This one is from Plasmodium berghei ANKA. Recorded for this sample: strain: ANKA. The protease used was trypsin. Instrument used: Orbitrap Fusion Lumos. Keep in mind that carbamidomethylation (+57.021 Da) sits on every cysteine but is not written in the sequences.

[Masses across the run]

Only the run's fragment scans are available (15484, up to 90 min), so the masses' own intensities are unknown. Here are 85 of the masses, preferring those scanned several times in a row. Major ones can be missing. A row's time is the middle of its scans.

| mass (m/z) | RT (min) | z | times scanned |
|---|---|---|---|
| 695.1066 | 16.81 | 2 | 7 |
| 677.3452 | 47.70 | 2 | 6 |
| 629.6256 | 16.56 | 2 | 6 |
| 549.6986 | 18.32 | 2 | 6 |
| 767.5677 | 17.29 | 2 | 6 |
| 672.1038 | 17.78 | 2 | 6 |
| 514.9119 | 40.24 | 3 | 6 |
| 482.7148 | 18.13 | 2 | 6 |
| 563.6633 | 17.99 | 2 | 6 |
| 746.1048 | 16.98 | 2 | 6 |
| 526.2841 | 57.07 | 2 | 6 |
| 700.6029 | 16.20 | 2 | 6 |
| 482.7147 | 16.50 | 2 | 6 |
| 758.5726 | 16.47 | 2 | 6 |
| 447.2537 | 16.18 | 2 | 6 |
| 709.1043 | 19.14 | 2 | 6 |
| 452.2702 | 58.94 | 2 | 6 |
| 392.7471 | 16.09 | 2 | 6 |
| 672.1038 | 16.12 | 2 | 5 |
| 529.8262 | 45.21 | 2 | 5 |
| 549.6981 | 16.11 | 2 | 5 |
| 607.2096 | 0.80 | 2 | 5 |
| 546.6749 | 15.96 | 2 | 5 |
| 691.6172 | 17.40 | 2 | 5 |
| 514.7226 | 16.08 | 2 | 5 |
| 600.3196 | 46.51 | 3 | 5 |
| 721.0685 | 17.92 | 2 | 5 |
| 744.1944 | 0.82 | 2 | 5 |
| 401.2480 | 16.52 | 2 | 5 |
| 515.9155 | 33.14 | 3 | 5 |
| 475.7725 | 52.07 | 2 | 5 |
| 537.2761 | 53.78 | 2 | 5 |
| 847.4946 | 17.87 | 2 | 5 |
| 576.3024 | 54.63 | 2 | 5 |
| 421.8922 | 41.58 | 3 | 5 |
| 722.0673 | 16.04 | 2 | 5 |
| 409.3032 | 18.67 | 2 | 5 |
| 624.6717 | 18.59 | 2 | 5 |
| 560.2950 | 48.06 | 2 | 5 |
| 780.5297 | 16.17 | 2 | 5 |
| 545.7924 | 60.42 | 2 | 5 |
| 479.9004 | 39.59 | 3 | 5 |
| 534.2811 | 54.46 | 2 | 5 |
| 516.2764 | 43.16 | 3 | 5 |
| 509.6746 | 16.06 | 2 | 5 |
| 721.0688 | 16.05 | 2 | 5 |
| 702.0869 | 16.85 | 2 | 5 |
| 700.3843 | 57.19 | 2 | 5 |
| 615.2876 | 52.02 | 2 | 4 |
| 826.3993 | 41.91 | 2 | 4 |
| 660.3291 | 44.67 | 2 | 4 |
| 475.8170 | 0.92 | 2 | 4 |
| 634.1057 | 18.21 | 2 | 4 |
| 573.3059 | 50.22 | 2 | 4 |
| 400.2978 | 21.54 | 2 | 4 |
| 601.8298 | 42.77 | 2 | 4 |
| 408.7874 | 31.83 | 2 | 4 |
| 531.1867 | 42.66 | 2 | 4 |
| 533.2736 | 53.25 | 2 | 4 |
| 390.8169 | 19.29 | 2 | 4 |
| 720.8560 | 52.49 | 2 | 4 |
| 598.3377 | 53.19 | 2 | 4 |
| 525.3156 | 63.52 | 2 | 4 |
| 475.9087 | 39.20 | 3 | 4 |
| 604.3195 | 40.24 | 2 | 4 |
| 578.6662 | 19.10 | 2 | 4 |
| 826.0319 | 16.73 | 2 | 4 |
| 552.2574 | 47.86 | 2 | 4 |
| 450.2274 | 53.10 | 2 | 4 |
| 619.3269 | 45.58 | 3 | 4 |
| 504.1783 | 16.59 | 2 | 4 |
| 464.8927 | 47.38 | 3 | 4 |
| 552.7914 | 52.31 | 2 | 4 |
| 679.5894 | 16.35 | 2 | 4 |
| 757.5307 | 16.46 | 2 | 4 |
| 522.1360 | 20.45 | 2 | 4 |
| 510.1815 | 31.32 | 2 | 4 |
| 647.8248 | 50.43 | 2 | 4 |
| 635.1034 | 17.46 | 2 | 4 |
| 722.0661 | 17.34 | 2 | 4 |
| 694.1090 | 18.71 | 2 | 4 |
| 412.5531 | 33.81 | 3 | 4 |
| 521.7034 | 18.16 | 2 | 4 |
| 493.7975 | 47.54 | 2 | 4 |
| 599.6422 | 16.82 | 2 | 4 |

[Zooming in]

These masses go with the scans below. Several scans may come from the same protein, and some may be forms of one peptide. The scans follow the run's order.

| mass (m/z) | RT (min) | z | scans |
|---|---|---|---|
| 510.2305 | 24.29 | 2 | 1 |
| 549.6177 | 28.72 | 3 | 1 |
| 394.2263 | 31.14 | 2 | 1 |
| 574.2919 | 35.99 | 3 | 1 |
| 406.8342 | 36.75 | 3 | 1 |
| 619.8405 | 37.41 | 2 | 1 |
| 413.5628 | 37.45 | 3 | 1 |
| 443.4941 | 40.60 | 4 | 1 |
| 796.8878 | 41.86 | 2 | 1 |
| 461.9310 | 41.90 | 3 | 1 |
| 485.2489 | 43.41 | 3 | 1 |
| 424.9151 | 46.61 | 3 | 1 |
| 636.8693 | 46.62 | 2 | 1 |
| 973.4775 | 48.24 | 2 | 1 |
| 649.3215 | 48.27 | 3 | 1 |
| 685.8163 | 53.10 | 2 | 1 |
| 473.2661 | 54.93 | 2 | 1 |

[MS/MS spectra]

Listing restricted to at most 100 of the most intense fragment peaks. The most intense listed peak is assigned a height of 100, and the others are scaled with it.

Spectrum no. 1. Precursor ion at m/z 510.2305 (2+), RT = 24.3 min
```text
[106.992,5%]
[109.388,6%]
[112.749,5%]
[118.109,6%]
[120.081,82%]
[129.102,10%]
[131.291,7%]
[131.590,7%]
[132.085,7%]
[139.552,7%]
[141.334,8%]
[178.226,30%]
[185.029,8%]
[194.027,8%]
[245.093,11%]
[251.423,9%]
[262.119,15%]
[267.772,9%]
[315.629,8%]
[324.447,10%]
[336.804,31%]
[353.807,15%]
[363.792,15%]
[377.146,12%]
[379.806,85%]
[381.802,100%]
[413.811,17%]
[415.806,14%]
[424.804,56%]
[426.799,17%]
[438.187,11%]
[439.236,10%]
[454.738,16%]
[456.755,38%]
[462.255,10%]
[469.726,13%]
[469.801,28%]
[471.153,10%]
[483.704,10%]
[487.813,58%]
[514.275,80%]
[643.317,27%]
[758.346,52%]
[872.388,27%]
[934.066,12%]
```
Likeliest peptide: FNDEPQNR (0.99)
From: Protein phosphatase PPM11, putative (PBANKA_0607400, A0A509AJ02)
Fragment assignments: {"120.081": "immonium F", "245.093": "b2-NH3", "262.119": "b2", "377.146": "b3", "514.275": "y4", "643.317": "y5", "758.346": "y6", "872.388": "y7"}

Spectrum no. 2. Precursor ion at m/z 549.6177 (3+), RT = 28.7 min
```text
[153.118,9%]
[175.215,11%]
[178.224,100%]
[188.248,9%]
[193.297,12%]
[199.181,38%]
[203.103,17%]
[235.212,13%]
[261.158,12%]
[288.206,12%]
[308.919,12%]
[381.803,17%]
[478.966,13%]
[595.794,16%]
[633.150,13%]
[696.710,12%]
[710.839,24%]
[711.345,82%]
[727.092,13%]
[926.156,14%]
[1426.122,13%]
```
Likeliest peptide: LLTESTYKPSHENK (0.90)
From: Protein phosphatase PPM11, putative (PBANKA_0607400, A0A509AJ02)
Fragment assignments: {"199.181": "a2", "261.158": "y2", "595.794": "y10^2", "710.839": "y12^2", "711.345": "y6"}

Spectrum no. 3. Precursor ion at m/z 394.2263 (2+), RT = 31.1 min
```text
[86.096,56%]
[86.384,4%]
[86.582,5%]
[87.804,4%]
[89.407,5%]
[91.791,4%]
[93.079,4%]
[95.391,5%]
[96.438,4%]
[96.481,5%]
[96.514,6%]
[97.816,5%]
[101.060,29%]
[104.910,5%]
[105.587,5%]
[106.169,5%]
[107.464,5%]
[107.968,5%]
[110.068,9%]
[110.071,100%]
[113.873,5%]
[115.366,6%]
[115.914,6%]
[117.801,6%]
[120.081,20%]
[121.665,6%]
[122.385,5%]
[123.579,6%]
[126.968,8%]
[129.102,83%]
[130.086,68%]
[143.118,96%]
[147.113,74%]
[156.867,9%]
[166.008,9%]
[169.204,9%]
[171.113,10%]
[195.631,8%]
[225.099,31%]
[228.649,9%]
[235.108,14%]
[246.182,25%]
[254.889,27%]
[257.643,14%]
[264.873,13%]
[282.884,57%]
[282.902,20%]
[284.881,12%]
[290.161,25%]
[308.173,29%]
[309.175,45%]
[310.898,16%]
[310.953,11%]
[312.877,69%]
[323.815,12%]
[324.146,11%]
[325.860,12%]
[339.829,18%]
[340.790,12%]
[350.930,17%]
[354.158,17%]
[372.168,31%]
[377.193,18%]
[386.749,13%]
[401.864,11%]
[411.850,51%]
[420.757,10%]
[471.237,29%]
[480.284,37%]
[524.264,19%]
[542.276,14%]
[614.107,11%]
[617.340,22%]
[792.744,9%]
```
Likeliest peptide: unassigned

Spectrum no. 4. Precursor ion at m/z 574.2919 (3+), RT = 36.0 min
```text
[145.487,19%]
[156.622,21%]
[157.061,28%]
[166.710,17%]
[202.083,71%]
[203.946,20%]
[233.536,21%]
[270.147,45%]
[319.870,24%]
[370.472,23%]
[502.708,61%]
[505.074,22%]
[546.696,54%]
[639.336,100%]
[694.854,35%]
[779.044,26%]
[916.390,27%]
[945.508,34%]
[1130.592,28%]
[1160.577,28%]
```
Likeliest peptide: SNIEFGQNQNLSNKK (0.90)
From: Protein phosphatase PPM11, putative (PBANKA_0607400, A0A509AJ02)
Fragment assignments: {"202.083": "b2", "639.336": "y11^2", "694.854": "y12-H2O^2", "945.508": "y8", "1130.592": "y10"}

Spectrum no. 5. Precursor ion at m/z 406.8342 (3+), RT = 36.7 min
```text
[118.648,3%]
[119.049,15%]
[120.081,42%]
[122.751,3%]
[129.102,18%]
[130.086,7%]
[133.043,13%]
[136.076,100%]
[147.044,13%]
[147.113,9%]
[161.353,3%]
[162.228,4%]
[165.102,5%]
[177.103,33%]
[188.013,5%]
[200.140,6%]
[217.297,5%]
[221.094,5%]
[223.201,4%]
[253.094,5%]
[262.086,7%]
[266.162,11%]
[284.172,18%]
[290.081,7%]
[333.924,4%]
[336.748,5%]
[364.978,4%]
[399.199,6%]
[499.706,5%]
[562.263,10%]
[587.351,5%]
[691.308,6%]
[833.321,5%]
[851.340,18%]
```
Likeliest peptide: YGFCEYDHK (0.99)
From: Protein phosphatase PPM11, putative (PBANKA_0607400, A0A509AJ02)
Fragment assignments: {"120.081": "immonium F", "129.102": "y1-H2O", "130.086": "y1-NH3", "133.043": "immonium C(cam)", "136.076": "immonium Y", "147.113": "y1", "221.094": "b2", "253.094": "internal DH", "262.086": "internal CE-CO", "266.162": "y2-H2O", "284.172": "y2", "290.081": "internal CE", "399.199": "y3", "499.706": "y7^2", "562.263": "y4", "691.308": "y5", "833.321": "y6-H2O", "851.340": "y6"}

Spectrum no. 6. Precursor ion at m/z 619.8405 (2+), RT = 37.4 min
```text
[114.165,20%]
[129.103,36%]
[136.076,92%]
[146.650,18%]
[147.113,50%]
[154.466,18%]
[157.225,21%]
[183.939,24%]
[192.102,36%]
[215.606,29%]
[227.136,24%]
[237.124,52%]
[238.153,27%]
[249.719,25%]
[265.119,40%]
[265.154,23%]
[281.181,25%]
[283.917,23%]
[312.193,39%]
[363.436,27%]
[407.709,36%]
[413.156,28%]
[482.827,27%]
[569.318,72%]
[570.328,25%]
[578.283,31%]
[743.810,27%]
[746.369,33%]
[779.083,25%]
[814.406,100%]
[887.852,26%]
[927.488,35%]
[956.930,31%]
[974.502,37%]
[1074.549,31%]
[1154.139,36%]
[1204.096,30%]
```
Likeliest peptide: TPLLHVDQTSK (0.99)
From: Protein phosphatase PPM11, putative (PBANKA_0607400, A0A509AJ02)
Fragment assignments: {"129.103": "y1-H2O", "147.113": "y1", "312.193": "b3", "407.709": "y7^2", "569.318": "y10^2", "578.283": "y5", "814.406": "y7", "927.488": "y8"}

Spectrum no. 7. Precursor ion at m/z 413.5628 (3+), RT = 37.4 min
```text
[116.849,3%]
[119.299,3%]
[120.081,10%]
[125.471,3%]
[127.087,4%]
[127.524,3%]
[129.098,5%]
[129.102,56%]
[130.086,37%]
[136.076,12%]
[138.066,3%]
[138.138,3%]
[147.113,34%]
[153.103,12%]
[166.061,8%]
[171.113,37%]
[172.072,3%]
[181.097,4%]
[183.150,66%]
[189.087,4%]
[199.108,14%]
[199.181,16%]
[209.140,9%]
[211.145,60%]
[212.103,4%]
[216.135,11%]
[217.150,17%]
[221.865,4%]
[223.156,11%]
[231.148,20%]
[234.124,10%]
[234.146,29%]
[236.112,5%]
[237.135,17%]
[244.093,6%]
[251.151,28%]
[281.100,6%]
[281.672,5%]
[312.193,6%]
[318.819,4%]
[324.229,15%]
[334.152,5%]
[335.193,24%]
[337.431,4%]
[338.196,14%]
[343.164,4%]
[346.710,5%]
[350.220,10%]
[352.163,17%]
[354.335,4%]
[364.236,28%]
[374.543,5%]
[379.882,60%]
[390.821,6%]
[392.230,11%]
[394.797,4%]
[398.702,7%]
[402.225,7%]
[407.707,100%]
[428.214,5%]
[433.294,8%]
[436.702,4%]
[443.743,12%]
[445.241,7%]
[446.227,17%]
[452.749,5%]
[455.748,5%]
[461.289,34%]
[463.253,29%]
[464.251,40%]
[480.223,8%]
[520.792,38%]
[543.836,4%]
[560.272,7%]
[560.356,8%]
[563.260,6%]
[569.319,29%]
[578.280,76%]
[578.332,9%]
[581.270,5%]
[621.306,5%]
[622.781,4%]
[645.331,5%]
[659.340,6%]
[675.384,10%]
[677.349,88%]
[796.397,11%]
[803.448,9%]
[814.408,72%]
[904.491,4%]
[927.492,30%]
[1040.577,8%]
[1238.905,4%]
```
Same neutral mass as scan 6, in a different charge state and at about the same time. Recurring here: that scan's b3, y1, y5, y7, y7^2, y8 and y10^2.
Likeliest peptide: TPLLHVDQTSK (0.99)
From: Protein phosphatase PPM11, putative (PBANKA_0607400, A0A509AJ02)
Fragment assignments: {"129.102": "y1-H2O", "130.086": "y1-NH3", "147.113": "y1", "171.113": "a2", "181.097": "b2-H2O", "183.150": "internal PL-CO", "189.087": "internal TS", "199.108": "b2", "209.140": "internal HV-CO", "211.145": "internal PL", "216.135": "y2-H2O", "223.156": "internal LH-CO", "234.146": "y2", "237.135": "internal HV", "244.093": "internal DQ", "251.151": "internal LH", "281.672": "b5^2", "312.193": "b3", "324.229": "internal PLL", "335.193": "y3", "343.164": "internal VDQ", "350.220": "internal LHV", "352.163": "internal HVD", "364.236": "internal LLH", "379.882": "y10^3", "398.702": "y7-H2O^2", "407.707": "y7^2", "443.743": "b8-H2O^2", "445.241": "y4-H2O", "446.227": "y4-NH3", "452.749": "b8^2", "461.289": "internal PLLH", "463.253": "y4", "464.251": "y8^2", "480.223": "internal HVDQ", "520.792": "y9^2", "560.272": "y5-H2O", "560.356": "internal PLLHV", "569.319": "y10^2", "578.280": "y5", "659.340": "y6-H2O", "675.384": "internal PLLHVD", "677.349": "y6", "796.397": "y7-H2O", "814.408": "y7", "904.491": "b8", "927.492": "y8", "1040.577": "y9"}

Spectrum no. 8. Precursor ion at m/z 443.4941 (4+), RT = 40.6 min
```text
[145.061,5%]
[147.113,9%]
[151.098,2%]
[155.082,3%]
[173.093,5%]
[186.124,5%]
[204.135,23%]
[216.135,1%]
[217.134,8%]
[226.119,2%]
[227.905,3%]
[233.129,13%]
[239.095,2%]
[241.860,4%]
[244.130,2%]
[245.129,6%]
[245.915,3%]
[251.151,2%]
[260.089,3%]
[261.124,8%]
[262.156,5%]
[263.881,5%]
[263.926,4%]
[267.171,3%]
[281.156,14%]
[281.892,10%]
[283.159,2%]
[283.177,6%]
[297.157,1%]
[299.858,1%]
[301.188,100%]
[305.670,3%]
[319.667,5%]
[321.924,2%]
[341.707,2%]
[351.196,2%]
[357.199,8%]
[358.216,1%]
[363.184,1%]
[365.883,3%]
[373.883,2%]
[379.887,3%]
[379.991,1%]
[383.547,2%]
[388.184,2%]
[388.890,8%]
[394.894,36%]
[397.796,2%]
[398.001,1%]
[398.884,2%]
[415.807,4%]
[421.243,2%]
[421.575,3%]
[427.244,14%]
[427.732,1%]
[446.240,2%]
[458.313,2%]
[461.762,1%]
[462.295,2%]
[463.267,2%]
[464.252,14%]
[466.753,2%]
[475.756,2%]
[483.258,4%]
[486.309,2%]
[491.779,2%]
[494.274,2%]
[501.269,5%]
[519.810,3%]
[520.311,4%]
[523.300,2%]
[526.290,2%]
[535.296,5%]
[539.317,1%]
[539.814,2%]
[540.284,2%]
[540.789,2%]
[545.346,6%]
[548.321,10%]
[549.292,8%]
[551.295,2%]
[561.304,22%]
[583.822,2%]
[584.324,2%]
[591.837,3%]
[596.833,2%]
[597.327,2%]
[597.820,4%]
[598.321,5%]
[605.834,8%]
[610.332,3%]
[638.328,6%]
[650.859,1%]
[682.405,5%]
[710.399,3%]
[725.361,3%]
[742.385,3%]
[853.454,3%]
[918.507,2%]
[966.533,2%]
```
Likeliest peptide: SGDKLHSKPFLPYPGK (0.99)
From: Protein phosphatase PPM11, putative (PBANKA_0607400, A0A509AJ02)
Fragment assignments: {"145.061": "b2", "147.113": "y1", "151.098": "y3^2", "155.082": "internal PG", "186.124": "y2-H2O", "204.135": "y2", "216.135": "internal SK", "217.134": "internal PF-CO", "233.129": "internal PY-CO", "244.130": "internal DK", "245.129": "internal PF", "251.151": "internal LH", "260.089": "b3", "261.124": "internal PY", "281.156": "y5^2", "283.177": "y3-H2O", "301.188": "y3", "319.667": "b6^2", "358.216": "internal PFL", "363.184": "b7^2", "388.184": "b4", "446.240": "y4-H2O", "464.252": "y4", "466.753": "b9-H2O^2", "475.756": "b9^2", "483.258": "b5-H2O", "486.309": "internal KPFL", "494.274": "internal DKLH", "501.269": "b5", "540.284": "b10-H2O^2", "540.789": "b10-H2O^2 isotope", "549.292": "b10^2", "561.304": "y5", "596.833": "b11-H2O^2", "605.834": "b11^2", "610.332": "a6", "638.328": "b6", "725.361": "b7", "853.454": "b8", "918.507": "y8"}

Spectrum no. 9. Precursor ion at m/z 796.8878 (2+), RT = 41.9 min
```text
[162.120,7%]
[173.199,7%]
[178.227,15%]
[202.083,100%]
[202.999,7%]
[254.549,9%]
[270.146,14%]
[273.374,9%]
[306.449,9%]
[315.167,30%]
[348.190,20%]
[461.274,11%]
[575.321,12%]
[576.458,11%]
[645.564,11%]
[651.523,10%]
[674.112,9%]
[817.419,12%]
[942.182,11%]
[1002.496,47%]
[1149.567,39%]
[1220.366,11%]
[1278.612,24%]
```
Relative to scan 4, the neutral mass is about 128.09 Da lighter. The peaks in common include that scan's b2. Shifted by that mass: scan 4's y8 to 817.419 (y7 here), y10 to 1002.496 (y9 here).
Likeliest peptide: SNIEFGQNQNLSNK (0.99)
From: Protein phosphatase PPM11, putative (PBANKA_0607400, A0A509AJ02)
Fragment assignments: {"202.083": "b2", "315.167": "b3", "348.190": "y3", "461.274": "y4", "575.321": "y5", "817.419": "y7", "1002.496": "y9", "1149.567": "y10", "1278.612": "y11"}

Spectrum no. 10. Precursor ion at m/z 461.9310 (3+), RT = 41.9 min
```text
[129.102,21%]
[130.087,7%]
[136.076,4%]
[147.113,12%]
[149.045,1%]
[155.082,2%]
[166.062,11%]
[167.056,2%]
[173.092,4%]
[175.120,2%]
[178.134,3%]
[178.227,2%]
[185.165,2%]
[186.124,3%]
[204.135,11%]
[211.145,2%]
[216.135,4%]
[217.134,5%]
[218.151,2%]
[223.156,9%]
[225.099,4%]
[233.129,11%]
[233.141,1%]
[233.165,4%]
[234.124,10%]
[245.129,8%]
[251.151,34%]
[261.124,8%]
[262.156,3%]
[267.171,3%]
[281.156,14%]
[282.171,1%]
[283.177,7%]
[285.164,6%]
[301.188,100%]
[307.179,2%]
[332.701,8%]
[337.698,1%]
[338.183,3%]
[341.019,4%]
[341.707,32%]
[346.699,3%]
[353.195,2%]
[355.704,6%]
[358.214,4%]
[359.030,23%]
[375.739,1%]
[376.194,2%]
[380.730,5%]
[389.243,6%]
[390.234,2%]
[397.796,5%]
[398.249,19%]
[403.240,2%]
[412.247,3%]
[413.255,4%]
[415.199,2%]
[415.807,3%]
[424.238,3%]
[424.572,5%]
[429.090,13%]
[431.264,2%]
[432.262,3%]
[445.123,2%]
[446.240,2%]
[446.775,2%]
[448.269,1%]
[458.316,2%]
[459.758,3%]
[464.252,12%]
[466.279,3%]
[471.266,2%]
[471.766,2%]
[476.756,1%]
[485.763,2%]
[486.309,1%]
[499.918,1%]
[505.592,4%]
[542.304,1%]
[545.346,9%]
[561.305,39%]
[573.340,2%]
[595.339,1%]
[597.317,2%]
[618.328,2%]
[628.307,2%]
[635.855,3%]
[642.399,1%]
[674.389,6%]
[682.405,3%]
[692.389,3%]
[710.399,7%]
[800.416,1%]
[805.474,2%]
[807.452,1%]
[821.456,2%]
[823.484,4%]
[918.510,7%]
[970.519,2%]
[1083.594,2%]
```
Compared with scan 8, the neutral mass is about 387.18 Da lighter. The peaks in common include scan 8's y1, y2, y3, y4, y5, y5^2 and y8. Shifted by that mass, divided by the ion's charge: that scan's b6 to 251.151 (b2 here), b7 to 338.183 (b3 here), b8 to 466.279 (b4 here), b9^2 to 282.171 (b5^2 here), b10^2 to 355.704 (b6^2 here).
Likeliest peptide: LHSKPFLPYPGK (0.99)
From: Protein phosphatase PPM11, putative (PBANKA_0607400, A0A509AJ02)
Fragment assignments: {"129.102": "y1-H2O", "130.087": "y1-NH3", "136.076": "immonium Y", "147.113": "y1", "155.082": "internal PG", "186.124": "y2-H2O", "204.135": "y2", "211.145": "internal LP", "216.135": "internal SK", "217.134": "internal PF-CO", "223.156": "a2", "225.099": "internal HS", "233.129": "internal PY-CO", "233.141": "b2-H2O", "245.129": "internal PF", "251.151": "b2", "261.124": "internal PY", "281.156": "y5^2", "282.171": "b5^2", "283.177": "y3-H2O", "301.188": "y3", "337.698": "y6^2", "338.183": "b3", "346.699": "b6-H2O^2", "353.195": "internal HSK", "355.704": "b6^2", "358.214": "internal PFL", "403.240": "b7-H2O^2", "412.247": "b7^2", "415.199": "internal PYPG", "424.238": "y11^3", "424.572": "y11^3 isotope", "446.240": "y4-H2O", "448.269": "b4-H2O", "459.758": "y8^2", "464.252": "y4", "466.279": "b4", "486.309": "internal KPFL", "542.304": "b9^2", "561.305": "y5", "618.328": "internal PFLPY", "635.855": "y11^2", "674.389": "y6", "682.405": "a6", "692.389": "b6-H2O", "710.399": "b6", "805.474": "b7-H2O", "821.456": "y7", "823.484": "b7", "918.510": "y8", "1083.594": "b9"}

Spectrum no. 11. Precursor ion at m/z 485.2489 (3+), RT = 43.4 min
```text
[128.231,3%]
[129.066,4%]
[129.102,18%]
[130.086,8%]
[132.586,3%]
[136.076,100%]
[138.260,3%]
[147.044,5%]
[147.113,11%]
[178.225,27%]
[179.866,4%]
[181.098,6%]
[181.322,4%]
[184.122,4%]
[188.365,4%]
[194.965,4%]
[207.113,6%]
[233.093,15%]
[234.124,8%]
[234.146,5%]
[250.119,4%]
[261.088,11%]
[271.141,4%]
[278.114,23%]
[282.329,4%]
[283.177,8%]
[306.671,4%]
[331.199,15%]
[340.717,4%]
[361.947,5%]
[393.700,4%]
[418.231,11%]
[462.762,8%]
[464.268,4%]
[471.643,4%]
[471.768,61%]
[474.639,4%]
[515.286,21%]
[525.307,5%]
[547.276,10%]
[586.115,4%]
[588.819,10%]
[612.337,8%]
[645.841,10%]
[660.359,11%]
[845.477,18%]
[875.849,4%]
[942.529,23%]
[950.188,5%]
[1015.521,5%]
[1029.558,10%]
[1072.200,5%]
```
Likeliest peptide: YNFSPGKLESPSK (0.99)
From: Protein phosphatase PPM11, putative (PBANKA_0607400, A0A509AJ02)
Fragment assignments: {"129.102": "y1-H2O", "130.086": "y1-NH3", "136.076": "immonium Y", "147.113": "y1", "234.146": "y2", "250.119": "a2", "261.088": "b2-NH3", "278.114": "b2", "283.177": "internal PGK", "331.199": "y3", "418.231": "y4", "462.762": "y9-H2O^2", "471.768": "y9^2", "515.286": "y10^2", "525.307": "internal PGKLE", "547.276": "y5", "588.819": "y11^2", "612.337": "internal PGKLES", "645.841": "y12^2", "660.359": "y6", "845.477": "y8", "942.529": "y9", "1029.558": "y10"}

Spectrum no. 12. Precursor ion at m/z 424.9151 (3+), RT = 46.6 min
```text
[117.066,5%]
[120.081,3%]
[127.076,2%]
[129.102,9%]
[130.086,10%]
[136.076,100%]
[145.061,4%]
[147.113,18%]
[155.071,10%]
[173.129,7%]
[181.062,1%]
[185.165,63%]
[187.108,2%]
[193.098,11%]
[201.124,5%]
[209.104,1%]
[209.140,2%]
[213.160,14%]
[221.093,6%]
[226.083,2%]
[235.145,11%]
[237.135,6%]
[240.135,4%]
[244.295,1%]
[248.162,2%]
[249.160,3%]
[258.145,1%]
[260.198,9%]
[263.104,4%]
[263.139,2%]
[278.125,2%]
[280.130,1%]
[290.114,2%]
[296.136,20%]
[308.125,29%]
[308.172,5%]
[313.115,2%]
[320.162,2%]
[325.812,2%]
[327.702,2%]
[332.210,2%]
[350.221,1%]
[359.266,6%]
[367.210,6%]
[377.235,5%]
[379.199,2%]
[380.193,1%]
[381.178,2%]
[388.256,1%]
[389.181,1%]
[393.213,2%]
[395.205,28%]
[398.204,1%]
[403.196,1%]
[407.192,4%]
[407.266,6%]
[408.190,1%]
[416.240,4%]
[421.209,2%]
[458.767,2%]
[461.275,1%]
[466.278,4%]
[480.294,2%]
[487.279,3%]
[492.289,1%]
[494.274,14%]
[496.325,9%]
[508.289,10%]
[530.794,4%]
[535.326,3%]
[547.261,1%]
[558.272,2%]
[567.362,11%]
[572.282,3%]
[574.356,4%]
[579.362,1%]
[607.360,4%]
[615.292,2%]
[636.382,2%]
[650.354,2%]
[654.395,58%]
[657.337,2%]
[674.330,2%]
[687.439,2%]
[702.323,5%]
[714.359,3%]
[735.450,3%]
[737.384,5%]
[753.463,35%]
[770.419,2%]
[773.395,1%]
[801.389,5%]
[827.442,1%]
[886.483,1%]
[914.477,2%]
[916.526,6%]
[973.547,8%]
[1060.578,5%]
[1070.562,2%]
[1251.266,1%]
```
Likeliest peptide: VLSGYVSAHVLK (0.99)
From: Protein phosphatase PPM11, putative (PBANKA_0607400, A0A509AJ02)
Fragment assignments: {"117.066": "internal SG-CO", "129.102": "y1-H2O", "130.086": "y1-NH3", "136.076": "immonium Y", "145.061": "internal SG", "147.113": "y1", "173.129": "internal LS-CO", "185.165": "a2", "187.108": "internal VS", "193.098": "internal GY-CO", "201.124": "internal LS", "209.104": "internal AH", "209.140": "internal HV-CO", "213.160": "b2", "221.093": "internal GY", "235.145": "internal YV-CO", "237.135": "internal HV", "240.135": "internal LSG-H2O", "258.145": "internal LSG", "260.198": "y2", "263.139": "internal YV", "278.125": "internal SAH-H2O", "290.114": "internal SGY-H2O", "296.136": "internal SAH", "308.125": "internal SGY", "308.172": "internal AHV", "320.162": "internal GYV", "327.702": "y6^2", "350.221": "internal HVL", "359.266": "y3", "377.235": "y7^2", "395.205": "internal VSAH", "407.192": "internal SGYV", "421.209": "internal LSGY", "458.767": "y8^2", "487.279": "y9^2", "496.325": "y4", "530.794": "y10^2", "567.362": "y5", "636.382": "y6-H2O", "654.395": "y6", "735.450": "y7-H2O", "753.463": "y7", "886.483": "a9", "914.477": "b9", "916.526": "y8", "973.547": "y9", "1060.578": "y10"}

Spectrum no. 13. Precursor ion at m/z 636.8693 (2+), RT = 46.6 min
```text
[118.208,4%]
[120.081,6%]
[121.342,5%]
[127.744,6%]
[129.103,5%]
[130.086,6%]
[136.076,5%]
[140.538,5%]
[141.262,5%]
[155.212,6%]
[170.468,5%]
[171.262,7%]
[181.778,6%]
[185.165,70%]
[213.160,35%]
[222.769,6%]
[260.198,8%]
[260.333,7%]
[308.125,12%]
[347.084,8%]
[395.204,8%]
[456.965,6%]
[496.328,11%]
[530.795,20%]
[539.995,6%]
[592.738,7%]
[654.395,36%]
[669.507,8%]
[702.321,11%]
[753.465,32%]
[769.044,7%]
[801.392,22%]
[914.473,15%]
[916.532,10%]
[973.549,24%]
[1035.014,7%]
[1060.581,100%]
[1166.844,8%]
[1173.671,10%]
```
Same neutral mass as scan 12, at another charge and at about the same time. The peaks in common include that scan's y2, y4, y6, y7, y8, y9, y10 and y10^2.
Likeliest peptide: VLSGYVSAHVLK (0.99)
From: Protein phosphatase PPM11, putative (PBANKA_0607400, A0A509AJ02)
Fragment assignments: {"129.103": "y1-H2O", "130.086": "y1-NH3", "136.076": "immonium Y", "185.165": "a2", "213.160": "b2", "260.198": "y2", "308.125": "internal SGY", "395.204": "internal VSAH", "496.328": "y4", "530.795": "y10^2", "654.395": "y6", "753.465": "y7", "914.473": "b9", "916.532": "y8", "973.549": "y9", "1060.581": "y10", "1173.671": "y11"}

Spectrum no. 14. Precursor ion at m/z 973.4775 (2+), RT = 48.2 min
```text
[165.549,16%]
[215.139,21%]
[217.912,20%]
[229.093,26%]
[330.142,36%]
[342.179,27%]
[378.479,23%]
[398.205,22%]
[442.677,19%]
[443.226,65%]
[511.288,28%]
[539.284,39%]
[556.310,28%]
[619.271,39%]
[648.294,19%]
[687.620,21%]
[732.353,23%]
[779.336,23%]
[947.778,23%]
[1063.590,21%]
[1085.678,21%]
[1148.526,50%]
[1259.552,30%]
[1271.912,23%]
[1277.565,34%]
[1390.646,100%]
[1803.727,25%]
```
Likeliest peptide: ITNNILETNNSIEDNNK (0.90)
From: Protein phosphatase PPM11, putative (PBANKA_0607400, A0A509AJ02)
Fragment assignments: {"215.139": "b2", "229.093": "internal NN", "330.142": "internal TNN", "342.179": "internal NNI", "443.226": "b4", "539.284": "b5-NH3", "556.310": "b5", "619.271": "y5", "732.353": "y6", "1148.526": "y10", "1259.552": "y11-H2O", "1277.565": "y11", "1390.646": "y12"}

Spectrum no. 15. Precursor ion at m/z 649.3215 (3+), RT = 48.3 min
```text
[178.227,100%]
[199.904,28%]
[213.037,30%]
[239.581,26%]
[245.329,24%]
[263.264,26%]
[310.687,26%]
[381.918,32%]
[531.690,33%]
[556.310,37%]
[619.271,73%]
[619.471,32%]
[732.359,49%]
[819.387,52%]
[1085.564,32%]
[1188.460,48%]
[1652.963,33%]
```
The same neutral mass as scan 14, in a different charge state and at about the same time. The peaks in common include that scan's b5, y5 and y6.
Likeliest peptide: ITNNILETNNSIEDNNK (0.90)
From: Protein phosphatase PPM11, putative (PBANKA_0607400, A0A509AJ02)
Fragment assignments: {"556.310": "b5", "619.271": "y5", "732.359": "y6", "819.387": "y7"}

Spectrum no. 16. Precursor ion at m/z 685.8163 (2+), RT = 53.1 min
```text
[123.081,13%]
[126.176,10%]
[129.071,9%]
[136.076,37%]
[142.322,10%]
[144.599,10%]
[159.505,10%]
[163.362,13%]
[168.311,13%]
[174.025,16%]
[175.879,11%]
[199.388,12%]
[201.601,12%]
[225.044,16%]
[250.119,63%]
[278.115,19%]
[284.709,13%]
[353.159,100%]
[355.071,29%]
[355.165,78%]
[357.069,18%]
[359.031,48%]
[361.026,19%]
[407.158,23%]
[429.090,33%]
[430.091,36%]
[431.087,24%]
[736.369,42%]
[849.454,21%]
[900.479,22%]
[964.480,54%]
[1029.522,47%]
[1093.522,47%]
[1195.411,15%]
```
Likeliest peptide: NYEDLSDM[+15.9949]VLR (0.90)
From: Protein phosphatase PPM11, putative (PBANKA_0607400, A0A509AJ02)
Fragment assignments: {"136.076": "immonium Y", "250.119": "a2", "278.115": "b2", "407.158": "b3", "736.369": "y6", "849.454": "y7", "900.479": "y8-CH4SO", "964.480": "y8", "1029.522": "y9-CH4SO", "1093.522": "y9"}

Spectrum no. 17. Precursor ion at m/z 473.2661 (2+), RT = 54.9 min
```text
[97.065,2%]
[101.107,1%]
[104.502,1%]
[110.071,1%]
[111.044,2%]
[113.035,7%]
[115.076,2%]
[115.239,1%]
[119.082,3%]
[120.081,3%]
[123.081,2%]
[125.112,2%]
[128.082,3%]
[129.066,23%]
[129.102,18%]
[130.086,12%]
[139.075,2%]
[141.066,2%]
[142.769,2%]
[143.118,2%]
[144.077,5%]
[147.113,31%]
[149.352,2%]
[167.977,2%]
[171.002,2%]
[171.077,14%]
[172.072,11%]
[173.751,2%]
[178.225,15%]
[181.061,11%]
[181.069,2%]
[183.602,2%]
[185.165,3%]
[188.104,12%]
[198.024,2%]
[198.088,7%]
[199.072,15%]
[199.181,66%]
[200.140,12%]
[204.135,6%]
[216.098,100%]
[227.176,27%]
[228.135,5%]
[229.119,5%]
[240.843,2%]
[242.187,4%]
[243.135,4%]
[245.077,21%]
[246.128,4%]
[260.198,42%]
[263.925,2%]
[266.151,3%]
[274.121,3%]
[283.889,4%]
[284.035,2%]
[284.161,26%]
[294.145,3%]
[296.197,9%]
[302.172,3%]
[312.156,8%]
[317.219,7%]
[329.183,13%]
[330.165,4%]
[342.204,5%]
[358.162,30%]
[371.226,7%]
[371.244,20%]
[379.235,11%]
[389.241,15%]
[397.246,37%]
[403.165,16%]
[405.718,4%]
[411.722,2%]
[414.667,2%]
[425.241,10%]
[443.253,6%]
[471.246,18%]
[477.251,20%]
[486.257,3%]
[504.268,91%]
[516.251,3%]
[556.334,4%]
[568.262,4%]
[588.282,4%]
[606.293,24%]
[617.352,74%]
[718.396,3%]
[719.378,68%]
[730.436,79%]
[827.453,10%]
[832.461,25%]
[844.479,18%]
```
Likeliest peptide: TNLIDELK (0.99)
From: Protein phosphatase PPM11, putative (PBANKA_0607400, A0A509AJ02)
Fragment assignments: {"101.107": "immonium K", "129.102": "y1-H2O", "130.086": "y1-NH3", "147.113": "y1", "188.104": "a2", "198.088": "b2-H2O", "199.072": "b2-NH3", "200.140": "internal NL-CO", "216.098": "b2", "228.135": "internal NL", "229.119": "internal ID", "242.187": "y2-H2O", "243.135": "internal EL", "245.077": "internal DE", "260.198": "y2", "312.156": "b3-NH3", "329.183": "b3", "342.204": "internal LID", "358.162": "internal IDE", "371.226": "y3-H2O", "389.241": "y3", "425.241": "b4-NH3", "471.246": "internal LIDE", "486.257": "y4-H2O", "504.268": "y4", "617.352": "y5", "730.436": "y6", "827.453": "y7-NH3", "844.479": "y7"}
Further peaks fit a co-eluting peptide: ILLECLGK, 2+, precursor 473.28. Ions: y2 204.135, b2 227.176, y3 317.219, y4 477.251, y5 606.293, y6 719.378, y7 832.461

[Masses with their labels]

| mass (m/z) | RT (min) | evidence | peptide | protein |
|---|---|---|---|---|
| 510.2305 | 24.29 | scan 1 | FNDEPQNR | Protein phosphatase PPM11, putative (A0A509AJ02) |
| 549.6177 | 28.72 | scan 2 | LLTESTYKPSHENK | Protein phosphatase PPM11, putative (A0A509AJ02) |
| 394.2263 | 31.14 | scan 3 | not assigned | - |
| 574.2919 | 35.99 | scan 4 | SNIEFGQNQNLSNKK | Protein phosphatase PPM11, putative (A0A509AJ02) |
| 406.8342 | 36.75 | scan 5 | YGFCEYDHK | Protein phosphatase PPM11, putative (A0A509AJ02) |
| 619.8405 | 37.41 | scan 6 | TPLLHVDQTSK | Protein phosphatase PPM11, putative (A0A509AJ02) |
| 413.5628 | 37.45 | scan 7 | TPLLHVDQTSK | Protein phosphatase PPM11, putative (A0A509AJ02) |
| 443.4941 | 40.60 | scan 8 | SGDKLHSKPFLPYPGK | Protein phosphatase PPM11, putative (A0A509AJ02) |
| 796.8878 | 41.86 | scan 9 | SNIEFGQNQNLSNK | Protein phosphatase PPM11, putative (A0A509AJ02) |
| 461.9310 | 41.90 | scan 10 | LHSKPFLPYPGK | Protein phosphatase PPM11, putative (A0A509AJ02) |
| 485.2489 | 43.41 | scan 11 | YNFSPGKLESPSK | Protein phosphatase PPM11, putative (A0A509AJ02) |
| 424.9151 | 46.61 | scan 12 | VLSGYVSAHVLK | Protein phosphatase PPM11, putative (A0A509AJ02) |
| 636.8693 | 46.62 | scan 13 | VLSGYVSAHVLK | Protein phosphatase PPM11, putative (A0A509AJ02) |
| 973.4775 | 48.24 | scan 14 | ITNNILETNNSIEDNNK | Protein phosphatase PPM11, putative (A0A509AJ02) |
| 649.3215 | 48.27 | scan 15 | ITNNILETNNSIEDNNK | Protein phosphatase PPM11, putative (A0A509AJ02) |
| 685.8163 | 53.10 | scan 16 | NYEDLSDM[+15.9949]VLR | Protein phosphatase PPM11, putative (A0A509AJ02) |
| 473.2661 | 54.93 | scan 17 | TNLIDELK | Protein phosphatase PPM11, putative (A0A509AJ02) |

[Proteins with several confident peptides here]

- Scans 1, 2, 4, 5, 6, 7, 8, 9, 10, 11, 12, 13, 14, 15, 16 and 17: 13 peptides of Protein phosphatase PPM11, putative (PBANKA_0607400, A0A509AJ02). These scans cover residues 11-22, 109-116, 218-226, 640-656, 665-678, 991-1006, 1129-1147, 1162-1176, 1259-1269 and 1382-1394 of its 1405 residues.